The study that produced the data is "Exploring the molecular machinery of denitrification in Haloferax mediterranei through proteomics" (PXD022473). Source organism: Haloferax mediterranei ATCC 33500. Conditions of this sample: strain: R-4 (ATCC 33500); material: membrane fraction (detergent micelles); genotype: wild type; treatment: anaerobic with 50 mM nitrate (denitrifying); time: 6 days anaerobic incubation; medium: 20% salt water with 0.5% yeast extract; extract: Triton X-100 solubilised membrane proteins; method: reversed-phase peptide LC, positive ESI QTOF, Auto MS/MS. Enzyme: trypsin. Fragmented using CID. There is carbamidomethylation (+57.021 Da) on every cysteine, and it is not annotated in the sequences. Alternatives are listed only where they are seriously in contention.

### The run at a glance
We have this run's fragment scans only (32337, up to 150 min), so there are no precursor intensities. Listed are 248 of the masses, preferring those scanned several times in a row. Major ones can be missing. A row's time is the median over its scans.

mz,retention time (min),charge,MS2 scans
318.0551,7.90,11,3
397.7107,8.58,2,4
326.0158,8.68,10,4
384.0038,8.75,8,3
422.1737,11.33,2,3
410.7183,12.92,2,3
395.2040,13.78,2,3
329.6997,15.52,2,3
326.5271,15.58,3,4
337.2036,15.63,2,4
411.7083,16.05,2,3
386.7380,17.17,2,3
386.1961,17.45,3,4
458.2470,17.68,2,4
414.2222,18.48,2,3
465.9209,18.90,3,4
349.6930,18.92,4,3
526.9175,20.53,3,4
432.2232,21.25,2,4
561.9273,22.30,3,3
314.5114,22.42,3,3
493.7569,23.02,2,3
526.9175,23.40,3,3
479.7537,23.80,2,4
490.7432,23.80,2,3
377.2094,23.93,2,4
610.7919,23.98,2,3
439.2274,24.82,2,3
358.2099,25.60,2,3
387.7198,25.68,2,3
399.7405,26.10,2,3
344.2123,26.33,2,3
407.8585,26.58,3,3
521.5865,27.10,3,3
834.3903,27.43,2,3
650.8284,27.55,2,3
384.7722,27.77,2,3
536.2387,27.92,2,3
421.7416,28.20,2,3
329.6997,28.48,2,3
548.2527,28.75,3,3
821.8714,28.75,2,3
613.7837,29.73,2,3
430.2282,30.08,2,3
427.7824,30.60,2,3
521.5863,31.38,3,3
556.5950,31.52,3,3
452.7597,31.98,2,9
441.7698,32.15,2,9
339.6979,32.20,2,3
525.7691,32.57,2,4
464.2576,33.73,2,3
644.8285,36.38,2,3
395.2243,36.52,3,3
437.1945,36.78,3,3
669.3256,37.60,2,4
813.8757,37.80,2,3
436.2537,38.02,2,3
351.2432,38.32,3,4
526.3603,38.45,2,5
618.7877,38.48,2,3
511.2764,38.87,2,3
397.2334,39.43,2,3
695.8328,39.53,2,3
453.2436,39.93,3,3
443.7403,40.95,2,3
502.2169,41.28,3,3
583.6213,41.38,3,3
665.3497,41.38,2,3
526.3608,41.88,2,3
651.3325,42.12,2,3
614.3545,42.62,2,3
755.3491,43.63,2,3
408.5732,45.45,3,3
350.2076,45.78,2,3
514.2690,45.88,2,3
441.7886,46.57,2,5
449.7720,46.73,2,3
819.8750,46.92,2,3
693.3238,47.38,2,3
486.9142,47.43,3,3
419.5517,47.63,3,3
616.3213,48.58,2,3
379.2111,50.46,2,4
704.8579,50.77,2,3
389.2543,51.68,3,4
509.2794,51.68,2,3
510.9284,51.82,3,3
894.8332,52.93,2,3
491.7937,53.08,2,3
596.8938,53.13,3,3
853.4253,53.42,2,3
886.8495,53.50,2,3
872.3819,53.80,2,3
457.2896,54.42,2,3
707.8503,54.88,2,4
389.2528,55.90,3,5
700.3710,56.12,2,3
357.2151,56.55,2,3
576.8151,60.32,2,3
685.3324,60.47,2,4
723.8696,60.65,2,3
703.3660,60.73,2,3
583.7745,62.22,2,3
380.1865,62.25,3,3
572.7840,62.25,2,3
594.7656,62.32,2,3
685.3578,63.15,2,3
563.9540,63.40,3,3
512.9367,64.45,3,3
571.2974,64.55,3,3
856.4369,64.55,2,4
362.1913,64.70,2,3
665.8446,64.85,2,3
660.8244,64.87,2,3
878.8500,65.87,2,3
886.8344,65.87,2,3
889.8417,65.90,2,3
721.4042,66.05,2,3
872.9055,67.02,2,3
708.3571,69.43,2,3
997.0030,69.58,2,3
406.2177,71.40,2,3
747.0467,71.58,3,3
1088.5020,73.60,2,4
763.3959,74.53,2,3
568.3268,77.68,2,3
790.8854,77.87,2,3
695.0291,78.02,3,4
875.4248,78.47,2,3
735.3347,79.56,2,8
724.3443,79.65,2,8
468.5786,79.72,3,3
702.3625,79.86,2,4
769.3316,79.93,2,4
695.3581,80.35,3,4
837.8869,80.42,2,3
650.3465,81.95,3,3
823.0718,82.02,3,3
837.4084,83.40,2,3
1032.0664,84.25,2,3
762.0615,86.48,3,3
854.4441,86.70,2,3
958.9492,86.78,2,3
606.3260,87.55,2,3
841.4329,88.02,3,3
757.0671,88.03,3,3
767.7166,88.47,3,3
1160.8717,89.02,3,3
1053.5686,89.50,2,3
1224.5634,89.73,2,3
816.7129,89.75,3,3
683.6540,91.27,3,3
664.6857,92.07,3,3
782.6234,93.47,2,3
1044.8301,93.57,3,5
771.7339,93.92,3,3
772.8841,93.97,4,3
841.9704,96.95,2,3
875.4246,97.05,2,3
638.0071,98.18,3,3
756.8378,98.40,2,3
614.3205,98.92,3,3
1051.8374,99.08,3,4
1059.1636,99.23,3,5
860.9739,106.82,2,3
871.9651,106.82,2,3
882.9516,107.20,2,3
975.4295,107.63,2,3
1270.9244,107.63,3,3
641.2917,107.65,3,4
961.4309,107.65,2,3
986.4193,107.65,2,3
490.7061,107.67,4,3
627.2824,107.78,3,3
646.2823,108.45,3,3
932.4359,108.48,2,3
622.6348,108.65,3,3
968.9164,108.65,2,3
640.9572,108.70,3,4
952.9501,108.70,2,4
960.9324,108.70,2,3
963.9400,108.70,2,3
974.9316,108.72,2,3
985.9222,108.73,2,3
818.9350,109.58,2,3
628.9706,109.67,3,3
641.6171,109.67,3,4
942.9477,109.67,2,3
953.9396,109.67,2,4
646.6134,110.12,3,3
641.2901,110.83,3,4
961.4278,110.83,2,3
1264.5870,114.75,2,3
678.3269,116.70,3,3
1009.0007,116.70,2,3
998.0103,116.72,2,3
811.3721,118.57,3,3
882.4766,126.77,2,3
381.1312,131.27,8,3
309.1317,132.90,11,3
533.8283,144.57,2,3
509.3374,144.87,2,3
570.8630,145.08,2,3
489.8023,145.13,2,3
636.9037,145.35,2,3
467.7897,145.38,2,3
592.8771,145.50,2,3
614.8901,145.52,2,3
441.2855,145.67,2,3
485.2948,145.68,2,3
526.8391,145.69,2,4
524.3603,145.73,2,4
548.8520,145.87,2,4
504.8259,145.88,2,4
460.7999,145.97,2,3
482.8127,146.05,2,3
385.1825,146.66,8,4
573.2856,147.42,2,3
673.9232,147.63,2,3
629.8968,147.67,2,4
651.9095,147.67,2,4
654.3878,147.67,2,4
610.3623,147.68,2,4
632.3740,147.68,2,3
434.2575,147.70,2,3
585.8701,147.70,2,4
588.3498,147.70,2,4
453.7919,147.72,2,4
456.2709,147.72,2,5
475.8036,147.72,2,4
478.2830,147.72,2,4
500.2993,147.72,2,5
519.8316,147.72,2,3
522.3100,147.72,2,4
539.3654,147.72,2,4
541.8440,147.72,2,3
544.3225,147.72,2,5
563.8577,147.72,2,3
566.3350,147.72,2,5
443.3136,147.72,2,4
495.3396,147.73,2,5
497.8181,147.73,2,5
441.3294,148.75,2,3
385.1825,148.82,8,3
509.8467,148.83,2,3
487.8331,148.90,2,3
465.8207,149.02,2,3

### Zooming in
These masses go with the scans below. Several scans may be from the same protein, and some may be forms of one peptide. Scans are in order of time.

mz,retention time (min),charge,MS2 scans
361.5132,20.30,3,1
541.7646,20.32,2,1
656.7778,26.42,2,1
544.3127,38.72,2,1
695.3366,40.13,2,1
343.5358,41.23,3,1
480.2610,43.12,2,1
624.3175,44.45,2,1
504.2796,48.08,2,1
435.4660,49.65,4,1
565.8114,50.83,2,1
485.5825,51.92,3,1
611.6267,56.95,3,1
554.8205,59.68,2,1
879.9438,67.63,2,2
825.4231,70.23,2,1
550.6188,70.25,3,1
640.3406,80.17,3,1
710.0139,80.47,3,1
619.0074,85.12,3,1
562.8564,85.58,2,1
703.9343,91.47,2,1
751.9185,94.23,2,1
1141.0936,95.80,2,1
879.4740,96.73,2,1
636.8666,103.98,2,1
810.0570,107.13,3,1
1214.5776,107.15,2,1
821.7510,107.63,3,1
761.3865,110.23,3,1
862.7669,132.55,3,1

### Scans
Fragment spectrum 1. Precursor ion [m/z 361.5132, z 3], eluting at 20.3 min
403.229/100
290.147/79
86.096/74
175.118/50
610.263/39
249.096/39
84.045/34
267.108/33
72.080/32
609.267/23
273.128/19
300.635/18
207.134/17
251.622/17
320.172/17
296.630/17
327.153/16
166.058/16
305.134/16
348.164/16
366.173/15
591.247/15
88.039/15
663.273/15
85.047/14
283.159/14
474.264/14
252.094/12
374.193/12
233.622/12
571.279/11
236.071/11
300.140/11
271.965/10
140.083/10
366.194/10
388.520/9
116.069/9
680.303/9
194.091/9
Matched peaks:
mz,ion
72.08,Imm-V
84.05,Imm-E-H2O
86.10,Imm-L/I
88.04,Imm-D
175.12,y(1)
249.10,b(2)-H2O
267.11,b(2)
290.15,y(2)
305.13,b(5) 2+
348.16,b(3)-H2O
366.17,b(3)
403.23,y(3)
474.26,y(4)
571.28,y(5)-H2O
591.25,b(5)-H2O
609.27,b(5)
663.27,b(6)-NH3
680.30,b(6)
Top candidate: EHVQDALDR
Confidence in the match: high
Source protein: Phenylacetate-CoA oxygenase subunit PaaI (paaC, I3RB87)

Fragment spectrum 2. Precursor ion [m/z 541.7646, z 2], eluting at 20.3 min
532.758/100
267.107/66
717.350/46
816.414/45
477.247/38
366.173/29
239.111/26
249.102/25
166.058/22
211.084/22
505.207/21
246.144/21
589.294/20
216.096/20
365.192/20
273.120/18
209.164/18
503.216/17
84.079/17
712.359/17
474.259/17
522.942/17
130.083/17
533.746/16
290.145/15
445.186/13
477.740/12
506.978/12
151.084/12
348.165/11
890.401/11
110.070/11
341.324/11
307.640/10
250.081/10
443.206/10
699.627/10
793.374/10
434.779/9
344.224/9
Same neutral mass as scan 1, at another charge and at about the same time. Shared peaks include that scan's b(2), b(3), y(2) and y(4).
Matched peaks:
mz,ion
110.07,Imm-H
239.11,a(2)
249.10,b(2)-H2O
267.11,b(2)
273.12,y(2)-NH3
290.15,y(2)
348.17,b(3)-H2O
365.19,internal-HVQ
366.17,b(3)
474.26,y(4)
477.25,y(8) 2+
532.76,p-H2O 2+
589.29,y(5)
717.35,y(6)
793.37,b(7)
816.41,y(7)
890.40,b(8)-H2O
Top candidate: EHVQDALDR
Confidence in the match: high
Source protein: Phenylacetate-CoA oxygenase subunit PaaI (paaC, I3RB87)

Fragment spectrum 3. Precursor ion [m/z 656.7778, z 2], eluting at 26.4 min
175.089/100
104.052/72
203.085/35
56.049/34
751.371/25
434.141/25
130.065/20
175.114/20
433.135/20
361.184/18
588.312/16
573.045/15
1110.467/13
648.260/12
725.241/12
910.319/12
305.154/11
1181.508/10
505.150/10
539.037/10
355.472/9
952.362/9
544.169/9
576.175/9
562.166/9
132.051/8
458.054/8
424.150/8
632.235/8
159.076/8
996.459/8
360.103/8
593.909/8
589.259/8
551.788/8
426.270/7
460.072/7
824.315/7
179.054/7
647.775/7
Matched peaks:
mz,ion
104.05,Imm-M
175.09,a(2)
203.09,b(2)
360.10,internal-DDE
361.18,y(3)
433.14,b(4)
544.17,b(5)-H2O
588.31,y(5)
647.78,p-H2O 2+
648.26,p-NH3 2+
725.24,b(6)
751.37,y(6)
824.32,b(7)
952.36,b(8)
1110.47,y(9)
1181.51,y(10)
Top candidate: MADDEYVQGER
Confidence in the match: high
Source protein: Phenylacetate-CoA oxygenase subunit PaaI (paaC, I3RB87)

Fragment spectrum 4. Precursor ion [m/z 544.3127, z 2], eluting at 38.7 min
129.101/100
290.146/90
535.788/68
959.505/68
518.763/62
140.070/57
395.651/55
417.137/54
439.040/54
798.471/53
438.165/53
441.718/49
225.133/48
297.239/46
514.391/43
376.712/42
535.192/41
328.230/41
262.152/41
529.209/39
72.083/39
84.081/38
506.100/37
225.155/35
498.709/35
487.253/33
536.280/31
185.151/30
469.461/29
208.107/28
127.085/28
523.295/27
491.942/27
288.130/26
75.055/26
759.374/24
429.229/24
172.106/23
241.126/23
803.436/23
Matched peaks:
mz,ion
84.08,Imm-K-NH3
290.15,y(2)
535.79,p-NH3 2+
798.47,b(7)
959.51,y(8)
Top candidate: KLQSILDDR
Confidence in the match: fairly high
Source protein: Dihydroxyacetone kinase (dhaK, I3R503)

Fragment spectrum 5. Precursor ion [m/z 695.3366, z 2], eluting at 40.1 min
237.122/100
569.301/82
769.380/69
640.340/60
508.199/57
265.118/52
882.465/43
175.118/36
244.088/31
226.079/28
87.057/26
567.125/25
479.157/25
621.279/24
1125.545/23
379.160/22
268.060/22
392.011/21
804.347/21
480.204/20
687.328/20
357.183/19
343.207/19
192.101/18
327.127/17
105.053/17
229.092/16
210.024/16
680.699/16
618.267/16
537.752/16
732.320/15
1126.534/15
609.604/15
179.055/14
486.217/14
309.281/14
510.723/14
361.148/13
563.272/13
Matched peaks:
mz,ion
175.12,y(1)
237.12,a(2)
265.12,b(2)
343.21,y(3)
361.15,b(3)-H2O
379.16,b(3)
480.20,a(4)
486.22,internal-NELE
508.20,b(4)
563.27,y(10) 2+
569.30,y(5)
621.28,b(5)
640.34,y(6)
732.32,b(6)-H2O
769.38,y(7)
804.35,b(7)-NH3
882.47,y(8)
1125.55,y(10)
Top candidate: TYNELEAPEPAR
Confidence in the match: high
Source protein: Phenylacetate-CoA oxygenase subunit PaaI (paaC, I3RB87)

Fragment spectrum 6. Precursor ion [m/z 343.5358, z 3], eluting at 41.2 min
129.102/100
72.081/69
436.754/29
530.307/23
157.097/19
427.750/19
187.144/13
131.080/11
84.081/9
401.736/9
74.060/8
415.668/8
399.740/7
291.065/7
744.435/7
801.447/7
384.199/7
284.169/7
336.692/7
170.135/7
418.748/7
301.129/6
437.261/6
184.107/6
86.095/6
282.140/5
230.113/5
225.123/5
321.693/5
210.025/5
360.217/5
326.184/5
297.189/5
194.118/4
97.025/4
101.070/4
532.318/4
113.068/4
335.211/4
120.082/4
Matched peaks:
mz,ion
72.08,Imm-V
74.06,y(1) 2+
84.08,Imm-K-NH3
86.10,Imm-L/I
120.08,Imm-F
129.10,a(2)
157.10,b(2)
230.11,internal-AGT
284.17,y(2)
384.20,internal-FVH
427.75,y(8)-H2O 2+
436.75,y(8) 2+
530.31,y(4)
744.44,y(6)
801.45,y(7)
Top candidate: GVAGTIFVHK
Confidence in the match: high
Source protein: Dihydroxyacetone kinase (dhaK, I3R503)

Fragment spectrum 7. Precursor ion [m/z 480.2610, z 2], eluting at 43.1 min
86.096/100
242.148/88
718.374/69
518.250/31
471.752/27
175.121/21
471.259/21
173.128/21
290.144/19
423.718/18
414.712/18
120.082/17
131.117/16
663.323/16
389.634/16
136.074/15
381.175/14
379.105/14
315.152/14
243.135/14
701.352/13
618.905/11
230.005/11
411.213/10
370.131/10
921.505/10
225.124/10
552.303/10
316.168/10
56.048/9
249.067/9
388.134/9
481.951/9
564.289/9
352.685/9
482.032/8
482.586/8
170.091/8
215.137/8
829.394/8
Matched peaks:
mz,ion
86.10,Imm-L/I
175.12,y(1)
225.12,b(2)-NH3
242.15,b(2)
290.14,y(2)
316.17,y(5) 2+
414.71,y(7)-H2O 2+
423.72,y(7) 2+
471.26,p-H2O 2+
471.75,p-NH3 2+
518.25,y(4)
701.35,y(6)-NH3
718.37,y(6)
829.39,y(7)-NH3
Top candidate: LQSILDDR
Confidence in the match: high
Source protein: Dihydroxyacetone kinase (dhaK, I3R503)

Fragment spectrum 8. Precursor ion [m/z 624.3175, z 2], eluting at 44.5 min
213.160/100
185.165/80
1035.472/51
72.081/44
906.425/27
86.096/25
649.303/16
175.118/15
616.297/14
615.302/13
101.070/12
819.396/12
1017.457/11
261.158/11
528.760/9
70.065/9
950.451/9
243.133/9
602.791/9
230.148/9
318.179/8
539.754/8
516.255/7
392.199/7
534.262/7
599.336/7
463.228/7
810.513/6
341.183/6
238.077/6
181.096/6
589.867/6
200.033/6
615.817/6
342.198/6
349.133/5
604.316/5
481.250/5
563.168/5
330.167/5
Matched peaks:
mz,ion
72.08,Imm-V
86.10,Imm-L/I
185.17,a(2)
213.16,b(2)
243.13,internal-LE
261.16,y(2)
342.20,b(3)
392.20,y(3)
463.23,y(4)
534.26,y(5)
599.34,b(6)
615.30,p-H2O 2+
615.82,p-NH3 2+
649.30,y(6)
819.40,y(8)
906.43,y(9)
1017.46,y(10)-H2O
1035.47,y(10)
Top candidate: VLESGIDAAMNK
Confidence in the match: high
Source protein: DUF502 domain-containing protein (HFX_0315, I3R1E4)

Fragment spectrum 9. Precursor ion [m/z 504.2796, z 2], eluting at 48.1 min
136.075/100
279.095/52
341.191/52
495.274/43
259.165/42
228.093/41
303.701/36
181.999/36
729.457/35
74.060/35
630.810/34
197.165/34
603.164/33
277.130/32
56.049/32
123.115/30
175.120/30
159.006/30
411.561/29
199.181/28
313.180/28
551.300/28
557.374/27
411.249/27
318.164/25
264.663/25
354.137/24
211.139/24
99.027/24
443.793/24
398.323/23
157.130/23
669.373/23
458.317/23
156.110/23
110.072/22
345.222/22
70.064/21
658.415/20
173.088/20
Matched peaks:
mz,ion
74.06,Imm-T
136.08,Imm-Y
175.12,y(1)
279.10,b(2)
345.22,y(3)
495.27,p-H2O 2+
557.37,y(5)
658.42,y(6)
729.46,y(7)
Top candidate: YDATVLAVR
Confidence in the match: high
Source protein: Potassium transporter TrkA (tp27, I3R1K5)

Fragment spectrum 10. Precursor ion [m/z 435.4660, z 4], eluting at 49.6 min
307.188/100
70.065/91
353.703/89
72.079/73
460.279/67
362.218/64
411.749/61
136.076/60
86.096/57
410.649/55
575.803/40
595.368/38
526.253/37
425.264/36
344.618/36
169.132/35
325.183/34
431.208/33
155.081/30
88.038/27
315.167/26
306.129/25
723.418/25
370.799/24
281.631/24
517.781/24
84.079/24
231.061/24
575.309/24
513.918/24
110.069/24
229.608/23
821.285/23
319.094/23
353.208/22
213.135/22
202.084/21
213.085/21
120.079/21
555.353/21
Matched peaks:
mz,ion
70.07,Imm-P
72.08,Imm-V
86.10,Imm-L/I
110.07,Imm-H
136.08,Imm-Y
213.09,internal-DP
213.14,y(3) 2+
231.06,internal-DD
307.19,y(8) 3+
353.70,y(6)-NH3 2+
362.22,y(6) 2+
410.65,b(7) 2+
411.75,y(7) 2+
425.26,y(3)
431.21,p-NH3 4+
460.28,y(8) 2+
517.78,y(9) 2+
575.31,y(10) 2+
595.37,y(5)
723.42,y(6)
Top candidate: YGHTMDDPVQAVHLR
Confidence in the match: high
Source protein: Hydantoinase/oxoprolinase family protein (hyuA, I3R9W6)

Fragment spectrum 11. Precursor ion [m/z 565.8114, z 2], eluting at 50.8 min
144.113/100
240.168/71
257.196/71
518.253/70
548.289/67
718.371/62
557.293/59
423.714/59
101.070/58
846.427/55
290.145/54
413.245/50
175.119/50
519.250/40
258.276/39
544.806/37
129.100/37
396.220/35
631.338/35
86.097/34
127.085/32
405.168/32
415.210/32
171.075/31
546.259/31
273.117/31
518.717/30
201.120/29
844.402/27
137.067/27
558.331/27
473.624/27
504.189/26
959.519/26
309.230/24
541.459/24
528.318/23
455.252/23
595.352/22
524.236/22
Relative to scan 7, this peptide measures about 171.10 Da heavier. Shared peaks include scan 7's y(1), y(2), y(4), y(6) and y(7) 2+. Moved by the same mass: that scan's b(2) to 413.25 (b(3) here).
Matched peaks:
mz,ion
86.10,Imm-L/I
101.07,Imm-Q
144.11,a(1)
175.12,y(1)
257.20,a(2)
273.12,y(2)-NH3
290.15,y(2)
396.22,b(3)-NH3
405.17,y(3)
413.25,b(3)
415.21,y(7)-NH3 2+
423.71,y(7) 2+
518.25,y(4)
557.29,p-NH3 2+
595.35,b(5)-H2O
631.34,y(5)
718.37,y(6)
846.43,y(7)
959.52,y(8)
Top candidate: K(carb)LQSILDDR
Confidence in the match: low
Alternatives: (carb)-KLQSILDDR (low)
Same sequence; the site is what is uncertain.
Source protein: Dihydroxyacetone kinase (dhaK, I3R503)

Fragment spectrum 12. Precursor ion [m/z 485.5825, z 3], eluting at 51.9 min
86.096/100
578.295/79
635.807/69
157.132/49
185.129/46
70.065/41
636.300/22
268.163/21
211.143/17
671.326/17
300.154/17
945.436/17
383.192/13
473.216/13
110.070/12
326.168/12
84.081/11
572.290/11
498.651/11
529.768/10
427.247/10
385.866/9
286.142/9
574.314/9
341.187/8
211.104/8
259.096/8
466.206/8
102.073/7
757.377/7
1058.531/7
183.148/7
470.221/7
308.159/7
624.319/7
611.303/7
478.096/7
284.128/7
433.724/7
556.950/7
Matched peaks:
mz,ion
70.07,Imm-P
84.08,Imm-K-NH3
86.10,Imm-L/I
110.07,Imm-H
157.13,a(2)
183.15,internal-PL-CO
185.13,b(2)
211.14,internal-PL
268.16,internal-PLG
286.14,y(5) 2+
300.15,b(3)
326.17,internal-DPL
383.19,internal-DPLG
385.87,y(11) 3+
529.77,y(10) 2+
578.30,y(11) 2+
611.30,b(12) 2+
635.81,y(12) 2+
671.33,y(13) 2+
757.38,y(7)
945.44,y(9)
1058.53,y(10)
Top candidate: LADPLGMSVHEASK
Confidence in the match: high
Source protein: Hydantoinase/oxoprolinase family protein (hyuA, I3R9W6)

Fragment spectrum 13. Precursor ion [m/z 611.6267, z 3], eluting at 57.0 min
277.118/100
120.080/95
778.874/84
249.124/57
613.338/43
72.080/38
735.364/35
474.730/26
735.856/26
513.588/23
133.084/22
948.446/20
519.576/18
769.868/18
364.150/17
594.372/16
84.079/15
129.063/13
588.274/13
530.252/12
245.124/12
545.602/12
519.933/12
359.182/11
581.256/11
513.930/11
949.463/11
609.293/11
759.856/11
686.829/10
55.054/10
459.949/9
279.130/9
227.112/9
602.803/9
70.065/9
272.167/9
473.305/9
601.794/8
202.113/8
Matched peaks:
mz,ion
70.07,Imm-P
120.08,Imm-F
249.12,a(2)
277.12,b(2)
364.15,b(3)
474.73,y(9) 2+
686.83,y(13) 2+
735.36,y(14) 2+
769.87,y(15)-H2O 2+
778.87,y(15) 2+
948.45,y(9)
Top candidate: FESPSLSHPFGTDQAGR
Confidence in the match: fairly high
Source protein: ABC transporter permease (dppC, I3R9W9)

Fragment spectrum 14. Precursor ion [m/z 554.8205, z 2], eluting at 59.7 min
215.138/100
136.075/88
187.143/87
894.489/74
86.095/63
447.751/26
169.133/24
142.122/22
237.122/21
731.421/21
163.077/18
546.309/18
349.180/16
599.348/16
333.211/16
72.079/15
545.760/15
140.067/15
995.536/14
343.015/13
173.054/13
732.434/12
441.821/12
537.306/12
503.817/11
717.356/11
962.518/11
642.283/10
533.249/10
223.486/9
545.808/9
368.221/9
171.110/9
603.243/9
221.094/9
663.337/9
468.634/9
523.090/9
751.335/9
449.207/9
Matched peaks:
mz,ion
72.08,Imm-V
86.10,Imm-L/I
136.08,Imm-Y
187.14,a(2)
215.14,b(2)
333.21,y(3)
447.75,y(8) 2+
545.81,p-H2O 2+
546.31,p-NH3 2+
663.34,b(6)
731.42,y(7)
894.49,y(8)
962.52,b(9)
995.54,y(9)
Top candidate: LTYGEVLSVK
Confidence in the match: fairly high
Source protein: ABC transporter permease (dppC, I3R9W9)

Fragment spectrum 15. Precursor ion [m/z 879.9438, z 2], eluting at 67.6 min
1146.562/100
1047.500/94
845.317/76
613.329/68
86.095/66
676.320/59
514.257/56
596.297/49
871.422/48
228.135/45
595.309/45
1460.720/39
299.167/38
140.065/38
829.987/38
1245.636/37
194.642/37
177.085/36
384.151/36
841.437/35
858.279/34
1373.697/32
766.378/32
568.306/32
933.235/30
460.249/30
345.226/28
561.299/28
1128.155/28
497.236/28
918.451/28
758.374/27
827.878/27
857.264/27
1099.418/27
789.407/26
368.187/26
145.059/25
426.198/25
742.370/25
Matched peaks:
mz,ion
86.10,Imm-L/I
145.06,internal-SG
228.14,b(2)
299.17,b(3)
345.23,y(3)
368.19,b(4)-H2O
426.20,b(5)-NH3
460.25,y(4)
497.24,b(6)-NH3
514.26,b(6)
561.30,y(5)
595.31,b(7)-H2O
596.30,b(7)-NH3
613.33,b(7)
676.32,y(6)
766.38,y(15) 2+
789.41,y(7)
841.44,b(9)
871.42,p-NH3 2+
918.45,y(8)
1047.50,y(9)
1146.56,y(10)
1245.64,y(11)
1373.70,y(13)
1460.72,y(14)
Top candidate: LNASGAVVEELDTDAVR
Confidence in the match: high
Source protein: Hydantoinase/oxoprolinase family protein (hyuA, I3R9W6)

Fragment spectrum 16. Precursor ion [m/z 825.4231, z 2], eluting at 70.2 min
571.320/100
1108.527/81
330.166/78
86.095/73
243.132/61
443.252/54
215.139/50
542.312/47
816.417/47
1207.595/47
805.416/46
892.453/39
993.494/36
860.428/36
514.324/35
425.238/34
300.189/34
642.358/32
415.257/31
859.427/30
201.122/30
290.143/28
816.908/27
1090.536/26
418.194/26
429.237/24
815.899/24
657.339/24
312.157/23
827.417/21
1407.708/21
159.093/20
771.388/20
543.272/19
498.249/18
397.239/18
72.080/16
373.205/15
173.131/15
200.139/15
Matched peaks:
mz,ion
72.08,Imm-V
86.10,Imm-L/I
201.12,internal-SL
215.14,a(2)
243.13,b(2)
290.14,y(2)
300.19,internal-SLV
312.16,b(3)-H2O
330.17,b(3)
415.26,a(4)
425.24,b(4)-H2O
429.24,internal-ESLV
443.25,b(4)
514.32,a(5)
542.31,b(5)
571.32,y(5)
642.36,y(6)
657.34,b(6)
805.42,y(7)
816.42,p-H2O 2+
816.91,p-NH3 2+
827.42,b(8)-H2O
892.45,y(8)
993.49,y(9)
1108.53,y(10)
1207.60,y(11)
1407.71,y(13)
Top candidate: LESLVDTSYAPLADR
Confidence in the match: high
Source protein: Phenylacetate-CoA oxygenase subunit PaaI (paaC, I3RB87)

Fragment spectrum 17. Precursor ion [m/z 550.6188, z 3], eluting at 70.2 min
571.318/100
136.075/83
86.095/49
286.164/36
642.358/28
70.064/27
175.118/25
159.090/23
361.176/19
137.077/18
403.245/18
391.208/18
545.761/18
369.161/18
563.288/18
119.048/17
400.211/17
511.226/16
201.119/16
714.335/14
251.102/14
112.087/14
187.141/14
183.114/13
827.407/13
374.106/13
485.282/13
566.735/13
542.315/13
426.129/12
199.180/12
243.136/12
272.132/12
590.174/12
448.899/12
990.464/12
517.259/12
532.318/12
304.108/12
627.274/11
Same neutral mass as scan 16, in a different charge state and at about the same time. The peaks in common include scan 16's b(2), b(5), y(5) and y(6).
Matched peaks:
mz,ion
70.06,Imm-P
86.10,Imm-L/I
112.09,Imm-R-NH3
136.08,Imm-Y
137.08,Imm-Y isotope
175.12,y(1)
243.14,b(2)
251.10,internal-SY
272.13,y(2)-H2O
286.16,y(5) 2+
361.18,y(3)
542.32,b(5)
545.76,y(10)-H2O 2+
571.32,y(5)
642.36,y(6)
827.41,b(8)-H2O
990.46,b(9)-H2O
Top candidate: LESLVDTSYAPLADR
Confidence in the match: fairly high
Source protein: Phenylacetate-CoA oxygenase subunit PaaI (paaC, I3RB87)

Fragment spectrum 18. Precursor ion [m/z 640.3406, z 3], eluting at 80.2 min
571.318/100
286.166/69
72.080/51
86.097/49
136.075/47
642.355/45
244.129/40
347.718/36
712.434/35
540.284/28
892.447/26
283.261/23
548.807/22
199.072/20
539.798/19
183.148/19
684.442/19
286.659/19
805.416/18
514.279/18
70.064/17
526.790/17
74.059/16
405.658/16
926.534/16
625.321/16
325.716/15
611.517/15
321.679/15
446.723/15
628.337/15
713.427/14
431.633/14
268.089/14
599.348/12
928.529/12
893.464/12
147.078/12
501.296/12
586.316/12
Compared with scan 17, this peptide measures about 269.17 Da heavier. Recurring here: scan 17's y(5), y(5) 2+ and y(6).
Matched peaks:
mz,ion
70.06,Imm-P
72.08,Imm-V
74.06,Imm-T
86.10,Imm-L/I
136.08,Imm-Y
286.17,y(5) 2+
321.68,y(6) 2+
347.72,b(6)-H2O 2+
446.72,y(8) 2+
548.81,b(10)-H2O 2+
571.32,y(5)
599.35,b(5)
625.32,y(6)-NH3
642.36,y(6)
684.44,a(6)
712.43,b(6)
805.42,y(7)
892.45,y(8)
926.53,b(8)
Top candidate: LRLESLVDTSYAPLADR
Confidence in the match: fairly high
Source protein: Phenylacetate-CoA oxygenase subunit PaaI (paaC, I3RB87)

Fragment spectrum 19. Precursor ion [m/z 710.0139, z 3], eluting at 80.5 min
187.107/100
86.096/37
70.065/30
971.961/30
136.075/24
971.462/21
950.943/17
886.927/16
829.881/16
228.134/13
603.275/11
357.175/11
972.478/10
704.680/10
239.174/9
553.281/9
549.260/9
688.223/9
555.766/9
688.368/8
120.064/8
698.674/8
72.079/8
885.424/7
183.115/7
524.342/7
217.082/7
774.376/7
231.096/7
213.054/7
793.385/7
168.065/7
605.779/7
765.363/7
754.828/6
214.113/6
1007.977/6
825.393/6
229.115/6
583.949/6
Matched peaks: no assignments
Top candidate: unidentified

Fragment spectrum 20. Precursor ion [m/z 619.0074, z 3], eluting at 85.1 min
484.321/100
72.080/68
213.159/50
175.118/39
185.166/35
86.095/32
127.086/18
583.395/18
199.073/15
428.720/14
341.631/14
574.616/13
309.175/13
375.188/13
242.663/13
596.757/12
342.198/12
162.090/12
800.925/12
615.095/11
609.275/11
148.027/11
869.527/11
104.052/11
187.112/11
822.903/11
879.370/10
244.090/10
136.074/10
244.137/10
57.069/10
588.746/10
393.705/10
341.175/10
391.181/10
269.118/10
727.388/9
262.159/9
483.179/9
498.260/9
Matched peaks:
mz,ion
72.08,Imm-V
86.10,Imm-L/I
104.05,Imm-M
175.12,y(1)
185.17,a(2)
213.16,b(2)
242.66,y(4) 2+
342.20,b(3)
484.32,y(4)
583.40,y(5)
Top candidate: VLESGIDAAMNK(carb)VPLVR
Confidence in the match: low
Source protein: DUF502 domain-containing protein (HFX_0315, I3R1E4), if the peptide is right

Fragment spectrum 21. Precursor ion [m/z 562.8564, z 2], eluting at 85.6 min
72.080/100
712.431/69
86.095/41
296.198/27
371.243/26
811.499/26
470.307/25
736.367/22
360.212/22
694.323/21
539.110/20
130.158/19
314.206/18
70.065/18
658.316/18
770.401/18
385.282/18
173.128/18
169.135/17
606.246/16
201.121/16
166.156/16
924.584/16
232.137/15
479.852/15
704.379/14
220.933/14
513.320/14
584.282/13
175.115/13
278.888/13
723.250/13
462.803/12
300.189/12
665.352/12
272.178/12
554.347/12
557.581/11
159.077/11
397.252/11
Matched peaks:
mz,ion
70.07,Imm-P
72.08,Imm-V
86.10,Imm-L/I
173.13,a(2)
201.12,b(2)
296.20,b(3)-H2O
314.21,b(3)
371.24,y(3)
397.25,y(7)-H2O 2+
462.80,y(8) 2+
470.31,y(4)
513.32,y(9) 2+
554.35,p-NH3 2+
712.43,y(6)
811.50,y(7)
924.58,y(8)
Top candidate: VTLVELVVPR
Confidence in the match: high
Source protein: Potassium transporter TrkA (tp27, I3R1K5)

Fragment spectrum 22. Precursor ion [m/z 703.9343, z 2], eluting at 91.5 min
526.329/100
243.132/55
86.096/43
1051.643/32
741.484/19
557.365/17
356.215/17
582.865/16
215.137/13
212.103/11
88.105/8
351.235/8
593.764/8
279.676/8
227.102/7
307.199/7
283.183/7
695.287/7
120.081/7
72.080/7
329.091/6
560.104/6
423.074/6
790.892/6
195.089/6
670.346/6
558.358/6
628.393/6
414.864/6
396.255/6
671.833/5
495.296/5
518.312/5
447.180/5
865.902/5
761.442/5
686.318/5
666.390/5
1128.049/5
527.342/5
Matched peaks:
mz,ion
72.08,Imm-V
86.10,Imm-L/I
212.10,internal-PN
215.14,a(2)
243.13,b(2)
356.22,b(3)
526.33,y(10) 2+
557.37,y(5)
582.87,y(11) 2+
628.39,y(6)
666.39,b(6)
741.48,y(7)
761.44,b(7)-H2O
1051.64,y(10)
Top candidate: EILPNVLAPITVK
Confidence in the match: fairly high
Source protein: ABC transporter permease (dppC, I3R9W9)

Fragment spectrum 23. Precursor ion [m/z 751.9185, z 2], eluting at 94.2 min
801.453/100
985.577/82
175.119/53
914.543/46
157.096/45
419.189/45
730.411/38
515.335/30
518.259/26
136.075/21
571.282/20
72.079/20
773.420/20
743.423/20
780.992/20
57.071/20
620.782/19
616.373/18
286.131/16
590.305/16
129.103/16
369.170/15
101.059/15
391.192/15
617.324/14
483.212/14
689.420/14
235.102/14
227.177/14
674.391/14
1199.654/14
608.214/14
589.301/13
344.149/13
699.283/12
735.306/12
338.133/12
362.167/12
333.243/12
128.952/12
Matched peaks:
mz,ion
72.08,Imm-V
129.10,a(2)
157.10,b(2)
175.12,y(1)
362.17,internal-VFD
419.19,b(4)
515.34,y(5)
518.26,b(5)
571.28,b(6)-H2O
589.30,b(6)
616.37,y(6)
730.41,y(7)
773.42,b(8)
801.45,y(8)
914.54,y(9)
985.58,y(10)
1199.65,y(12)
Top candidate: GVFDVALANTVGAIR
Confidence in the match: high
Source protein: Hydantoinase/oxoprolinase family protein (hyuA, I3R9W6)

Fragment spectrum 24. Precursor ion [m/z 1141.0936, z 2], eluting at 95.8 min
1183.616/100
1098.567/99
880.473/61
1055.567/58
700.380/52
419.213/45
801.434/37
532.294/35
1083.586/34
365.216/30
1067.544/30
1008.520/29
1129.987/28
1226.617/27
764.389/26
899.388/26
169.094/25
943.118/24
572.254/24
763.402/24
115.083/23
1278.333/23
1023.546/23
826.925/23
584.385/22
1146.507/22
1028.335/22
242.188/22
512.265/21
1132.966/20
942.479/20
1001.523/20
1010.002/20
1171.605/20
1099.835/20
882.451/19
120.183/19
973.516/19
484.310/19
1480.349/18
Matched peaks:
mz,ion
242.19,internal-LK
419.21,y(4)
484.31,internal-LKEL
532.29,y(5)
572.25,b(5)
700.38,y(7)
801.43,y(8)
942.48,b(8)
973.52,b(19)-H2O 2+
1001.52,y(10)
1023.55,b(20)-NH3 2+
1055.57,b(9)
1098.57,y(11)
1183.62,b(11)
1226.62,y(13)
Top candidate: VDDELKELLGAPAETPALTVAE
Confidence in the match: fairly high
Source protein: Dihydroxyacetone kinase (dhaK, I3R503)

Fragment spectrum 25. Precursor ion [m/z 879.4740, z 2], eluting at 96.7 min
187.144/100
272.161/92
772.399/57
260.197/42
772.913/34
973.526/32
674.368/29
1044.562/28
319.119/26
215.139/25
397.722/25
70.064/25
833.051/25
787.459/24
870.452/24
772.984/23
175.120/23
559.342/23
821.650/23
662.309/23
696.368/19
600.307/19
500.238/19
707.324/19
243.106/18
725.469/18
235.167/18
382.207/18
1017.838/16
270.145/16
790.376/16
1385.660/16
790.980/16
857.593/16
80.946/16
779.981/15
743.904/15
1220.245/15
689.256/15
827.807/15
Matched peaks:
mz,ion
187.14,a(2)
215.14,b(2)
243.11,internal-GAGG
260.20,y(2)
272.16,b(3)
382.21,b(5)-H2O
559.34,y(5)
674.37,y(6)
696.37,b(9)-H2O
743.90,y(15) 2+
772.40,y(16) 2+
787.46,y(7)
870.45,p-H2O 2+
973.53,y(8)
1044.56,y(9)
1385.66,b(15)
Top candidate: TIGAGGGSIAWLDGELLK
Confidence in the match: high
Source protein: Hydantoinase/oxoprolinase family protein (hyuA, I3R9W6)

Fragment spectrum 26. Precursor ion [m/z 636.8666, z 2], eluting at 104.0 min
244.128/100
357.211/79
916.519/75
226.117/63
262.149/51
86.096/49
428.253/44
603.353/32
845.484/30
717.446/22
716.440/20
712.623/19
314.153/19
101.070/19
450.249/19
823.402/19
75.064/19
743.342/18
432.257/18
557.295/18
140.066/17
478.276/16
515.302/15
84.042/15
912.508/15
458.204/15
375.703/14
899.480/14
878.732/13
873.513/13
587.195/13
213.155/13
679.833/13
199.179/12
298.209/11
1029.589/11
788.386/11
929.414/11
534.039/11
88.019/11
Matched peaks: no assignments
Top candidate: unassigned

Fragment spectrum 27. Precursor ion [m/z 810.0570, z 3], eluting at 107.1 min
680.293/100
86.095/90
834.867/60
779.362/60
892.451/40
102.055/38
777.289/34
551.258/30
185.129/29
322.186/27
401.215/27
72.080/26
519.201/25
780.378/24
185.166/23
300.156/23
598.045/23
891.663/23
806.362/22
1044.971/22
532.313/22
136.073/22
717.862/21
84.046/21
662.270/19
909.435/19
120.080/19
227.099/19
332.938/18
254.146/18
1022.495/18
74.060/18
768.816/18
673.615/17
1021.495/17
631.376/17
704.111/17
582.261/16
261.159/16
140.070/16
Matched peaks:
mz,ion
72.08,Imm-V
84.05,Imm-E-H2O
86.10,Imm-L/I
102.06,Imm-E
120.08,Imm-F
136.07,Imm-Y
185.13,b(2)
254.15,b(3)-H2O
261.16,internal-LF
322.19,y(2)
532.31,b(5)
551.26,y(4)
631.38,b(6)
680.29,y(5)
777.29,internal-PEYEEE
779.36,y(6)
834.87,y(13) 2+
892.45,y(7)
1021.50,y(8)
1022.50,y(8) isotope
Top candidate: ALSLFVEPEYEEEIVENDFR
Confidence in the match: high
Source protein: Phenylacetate-CoA oxygenase subunit PaaI (paaC, I3RB87)

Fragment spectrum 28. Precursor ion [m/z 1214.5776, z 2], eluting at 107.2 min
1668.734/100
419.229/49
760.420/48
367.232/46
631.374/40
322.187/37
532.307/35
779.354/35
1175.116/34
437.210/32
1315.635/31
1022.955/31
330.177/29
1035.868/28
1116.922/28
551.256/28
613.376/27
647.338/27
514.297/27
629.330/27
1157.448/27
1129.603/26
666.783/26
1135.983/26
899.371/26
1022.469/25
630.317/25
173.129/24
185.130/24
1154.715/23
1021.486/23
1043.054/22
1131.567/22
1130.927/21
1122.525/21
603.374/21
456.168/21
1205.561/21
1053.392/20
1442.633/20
The same neutral mass as scan 27, at another charge and at about the same time. Shared peaks include scan 27's b(2), b(5), b(6), y(2), y(4), y(6) and y(8).
Matched peaks:
mz,ion
185.13,b(2)
322.19,y(2)
367.23,b(4)-H2O
437.21,y(3)
514.30,b(5)-H2O
532.31,b(5)
551.26,y(4)
613.38,b(6)-H2O
631.37,b(6)
760.42,b(7)
779.35,y(6)
1021.49,y(8)
1022.47,y(16) 2+
1122.53,y(18) 2+
1131.57,b(10)-H2O
1205.56,p-H2O 2+
1442.63,y(11)
1668.73,y(13)
Top candidate: ALSLFVEPEYEEEIVENDFR
Confidence in the match: high
Source protein: Phenylacetate-CoA oxygenase subunit PaaI (paaC, I3RB87)

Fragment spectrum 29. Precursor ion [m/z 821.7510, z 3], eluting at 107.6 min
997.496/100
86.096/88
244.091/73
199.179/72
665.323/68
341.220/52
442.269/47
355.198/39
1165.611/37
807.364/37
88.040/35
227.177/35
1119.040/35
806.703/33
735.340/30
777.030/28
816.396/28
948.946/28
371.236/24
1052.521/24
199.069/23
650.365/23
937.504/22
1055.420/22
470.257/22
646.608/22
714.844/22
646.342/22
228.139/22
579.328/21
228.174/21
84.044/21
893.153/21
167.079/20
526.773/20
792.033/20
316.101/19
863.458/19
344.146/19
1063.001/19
Matched peaks:
mz,ion
84.04,Imm-E-H2O
86.10,Imm-L/I
88.04,Imm-D
199.18,a(2)
227.18,b(2)
244.09,internal-NE
341.22,b(3)
344.15,internal-VDE
355.20,internal-PSAV
371.24,y(3)
442.27,a(4)
470.26,b(4)
526.77,y(10) 2+
579.33,y(5)
650.37,y(6)
863.46,y(8)-NH3
937.50,y(9)
997.50,y(19) 2+
1052.52,y(10)
1119.04,y(21) 2+
1165.61,y(11)
Top candidate: LINEPSAVVDEMLDGMVAAHPVR
Confidence in the match: fairly high
Source protein: Dihydroxyacetone kinase (dhaK, I3R503)

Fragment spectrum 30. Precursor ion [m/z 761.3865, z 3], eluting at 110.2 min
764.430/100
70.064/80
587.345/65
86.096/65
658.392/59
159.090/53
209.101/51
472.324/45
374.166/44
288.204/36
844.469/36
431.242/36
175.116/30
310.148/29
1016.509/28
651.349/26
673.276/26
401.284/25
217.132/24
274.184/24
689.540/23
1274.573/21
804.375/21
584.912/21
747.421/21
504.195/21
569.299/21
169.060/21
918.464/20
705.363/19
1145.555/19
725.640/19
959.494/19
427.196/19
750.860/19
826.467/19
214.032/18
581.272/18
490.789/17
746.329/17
Matched peaks:
mz,ion
70.06,Imm-P
86.10,Imm-L/I
159.09,Imm-W
175.12,y(1)
209.10,b(2)
288.20,y(2)
310.15,b(3)
401.28,y(3)
431.24,b(8) 2+
472.32,y(4)
569.30,b(10) 2+
587.35,y(5)
651.35,b(6)
658.39,y(6)
750.86,y(13)-H2O 2+
764.43,b(7)
826.47,y(7)-H2O
844.47,y(7)
959.49,y(8)
1016.51,y(9)
1145.56,y(10)
Top candidate: HATLVELPFEEGDWADAILR
Confidence in the match: high
Source protein: Phenylacetate-CoA oxygenase subunit PaaI (paaC, I3RB87)

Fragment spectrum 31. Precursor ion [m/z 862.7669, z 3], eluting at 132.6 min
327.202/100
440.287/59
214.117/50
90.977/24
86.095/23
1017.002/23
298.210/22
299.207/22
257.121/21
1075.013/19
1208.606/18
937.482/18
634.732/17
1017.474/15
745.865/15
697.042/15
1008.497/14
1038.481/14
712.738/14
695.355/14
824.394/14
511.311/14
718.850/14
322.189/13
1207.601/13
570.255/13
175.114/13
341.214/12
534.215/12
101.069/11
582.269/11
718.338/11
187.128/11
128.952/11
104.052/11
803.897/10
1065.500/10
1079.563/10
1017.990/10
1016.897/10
Matched peaks:
mz,ion
86.10,Imm-L/I
104.05,Imm-M
214.12,b(2)
298.21,internal-ALL
299.21,a(3)
322.19,y(2)
327.20,b(3)
440.29,b(4)
695.36,y(5)
824.39,y(6)
937.48,y(7)
1017.00,y(18) 2+
1065.50,y(19)-NH3 2+
1079.56,y(9)
1207.60,y(10)
1208.61,y(10) isotope
Top candidate: (carb)-VALLNPEDLDGAQQAAIEEMLFR
Confidence in the match: low
Source protein: Phenylacetate-CoA oxygenase subunit PaaI (paaC, I3RB87), if the peptide is right

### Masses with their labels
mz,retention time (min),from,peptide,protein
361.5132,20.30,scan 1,EHVQDALDR,paaC
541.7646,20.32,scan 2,EHVQDALDR,paaC
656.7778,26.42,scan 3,MADDEYVQGER,paaC
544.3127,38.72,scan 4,KLQSILDDR,dhaK
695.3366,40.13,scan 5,TYNELEAPEPAR,paaC
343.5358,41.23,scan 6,GVAGTIFVHK,dhaK
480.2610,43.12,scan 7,LQSILDDR,dhaK
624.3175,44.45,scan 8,VLESGIDAAMNK,DUF502 domain-containing protein (I3R1E4)
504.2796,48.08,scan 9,YDATVLAVR,tp27
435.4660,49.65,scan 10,YGHTMDDPVQAVHLR,hyuA
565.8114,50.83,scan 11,K(carb)LQSILDDR (site uncertain),dhaK
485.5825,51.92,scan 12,LADPLGMSVHEASK,hyuA
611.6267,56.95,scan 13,FESPSLSHPFGTDQAGR,dppC
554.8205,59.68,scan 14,LTYGEVLSVK,dppC
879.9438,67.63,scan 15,LNASGAVVEELDTDAVR,hyuA
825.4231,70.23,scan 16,LESLVDTSYAPLADR,paaC
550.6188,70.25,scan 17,LESLVDTSYAPLADR,paaC
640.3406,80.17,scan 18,LRLESLVDTSYAPLADR,paaC
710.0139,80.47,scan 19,unassigned,-
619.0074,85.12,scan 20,VLESGIDAAMNK(carb)VPLVR (only a guess),"DUF502 domain-containing protein (I3R1E4), if the peptide is right"
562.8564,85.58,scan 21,VTLVELVVPR,tp27
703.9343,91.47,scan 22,EILPNVLAPITVK,dppC
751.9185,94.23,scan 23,GVFDVALANTVGAIR,hyuA
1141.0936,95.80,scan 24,VDDELKELLGAPAETPALTVAE,dhaK
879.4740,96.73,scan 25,TIGAGGGSIAWLDGELLK,hyuA
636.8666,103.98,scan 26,unassigned,-
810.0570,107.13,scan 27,ALSLFVEPEYEEEIVENDFR,paaC
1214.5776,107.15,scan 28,ALSLFVEPEYEEEIVENDFR,paaC
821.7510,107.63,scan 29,LINEPSAVVDEMLDGMVAAHPVR,dhaK
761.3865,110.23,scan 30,HATLVELPFEEGDWADAILR,paaC
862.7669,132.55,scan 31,(carb)-VALLNPEDLDGAQQAAIEEMLFR (only a guess),"paaC, if the peptide is right"

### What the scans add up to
- Scans 1, 2, 3, 5, 16, 17, 18, 27, 28 and 30: 7 peptides of Phenylacetate-CoA oxygenase subunit PaaI (paaC, I3RB87). These scans cover residues 25-35, 91-110, 120-136, 165-173, 178-197 and 255-266 of its 272 residues. Scan 31 may belong here too.
- Scans 4, 6, 7, 11, 24 and 29: 5 peptides of Dihydroxyacetone kinase (dhaK, I3R503). These scans cover residues 4-26, 148-157, 274-282 and 310-331 of its 331 residues.
- Scans 9 and 21: 2 peptides of Potassium transporter TrkA (tp27, I3R1K5). These scans cover residues 320-329 and 347-355 of its 608 residues.
- Scans 10, 12, 15, 23 and 25: 5 peptides of Hydantoinase/oxoprolinase family protein (hyuA, I3R9W6). These scans cover residues 131-147, 329-346, 405-433 and 577-591 of its 684 residues.
- Scans 13, 14 and 22: 3 peptides of ABC transporter permease (dppC, I3R9W9). These scans cover residues 73-89, 180-189 and 211-223 of its 300 residues.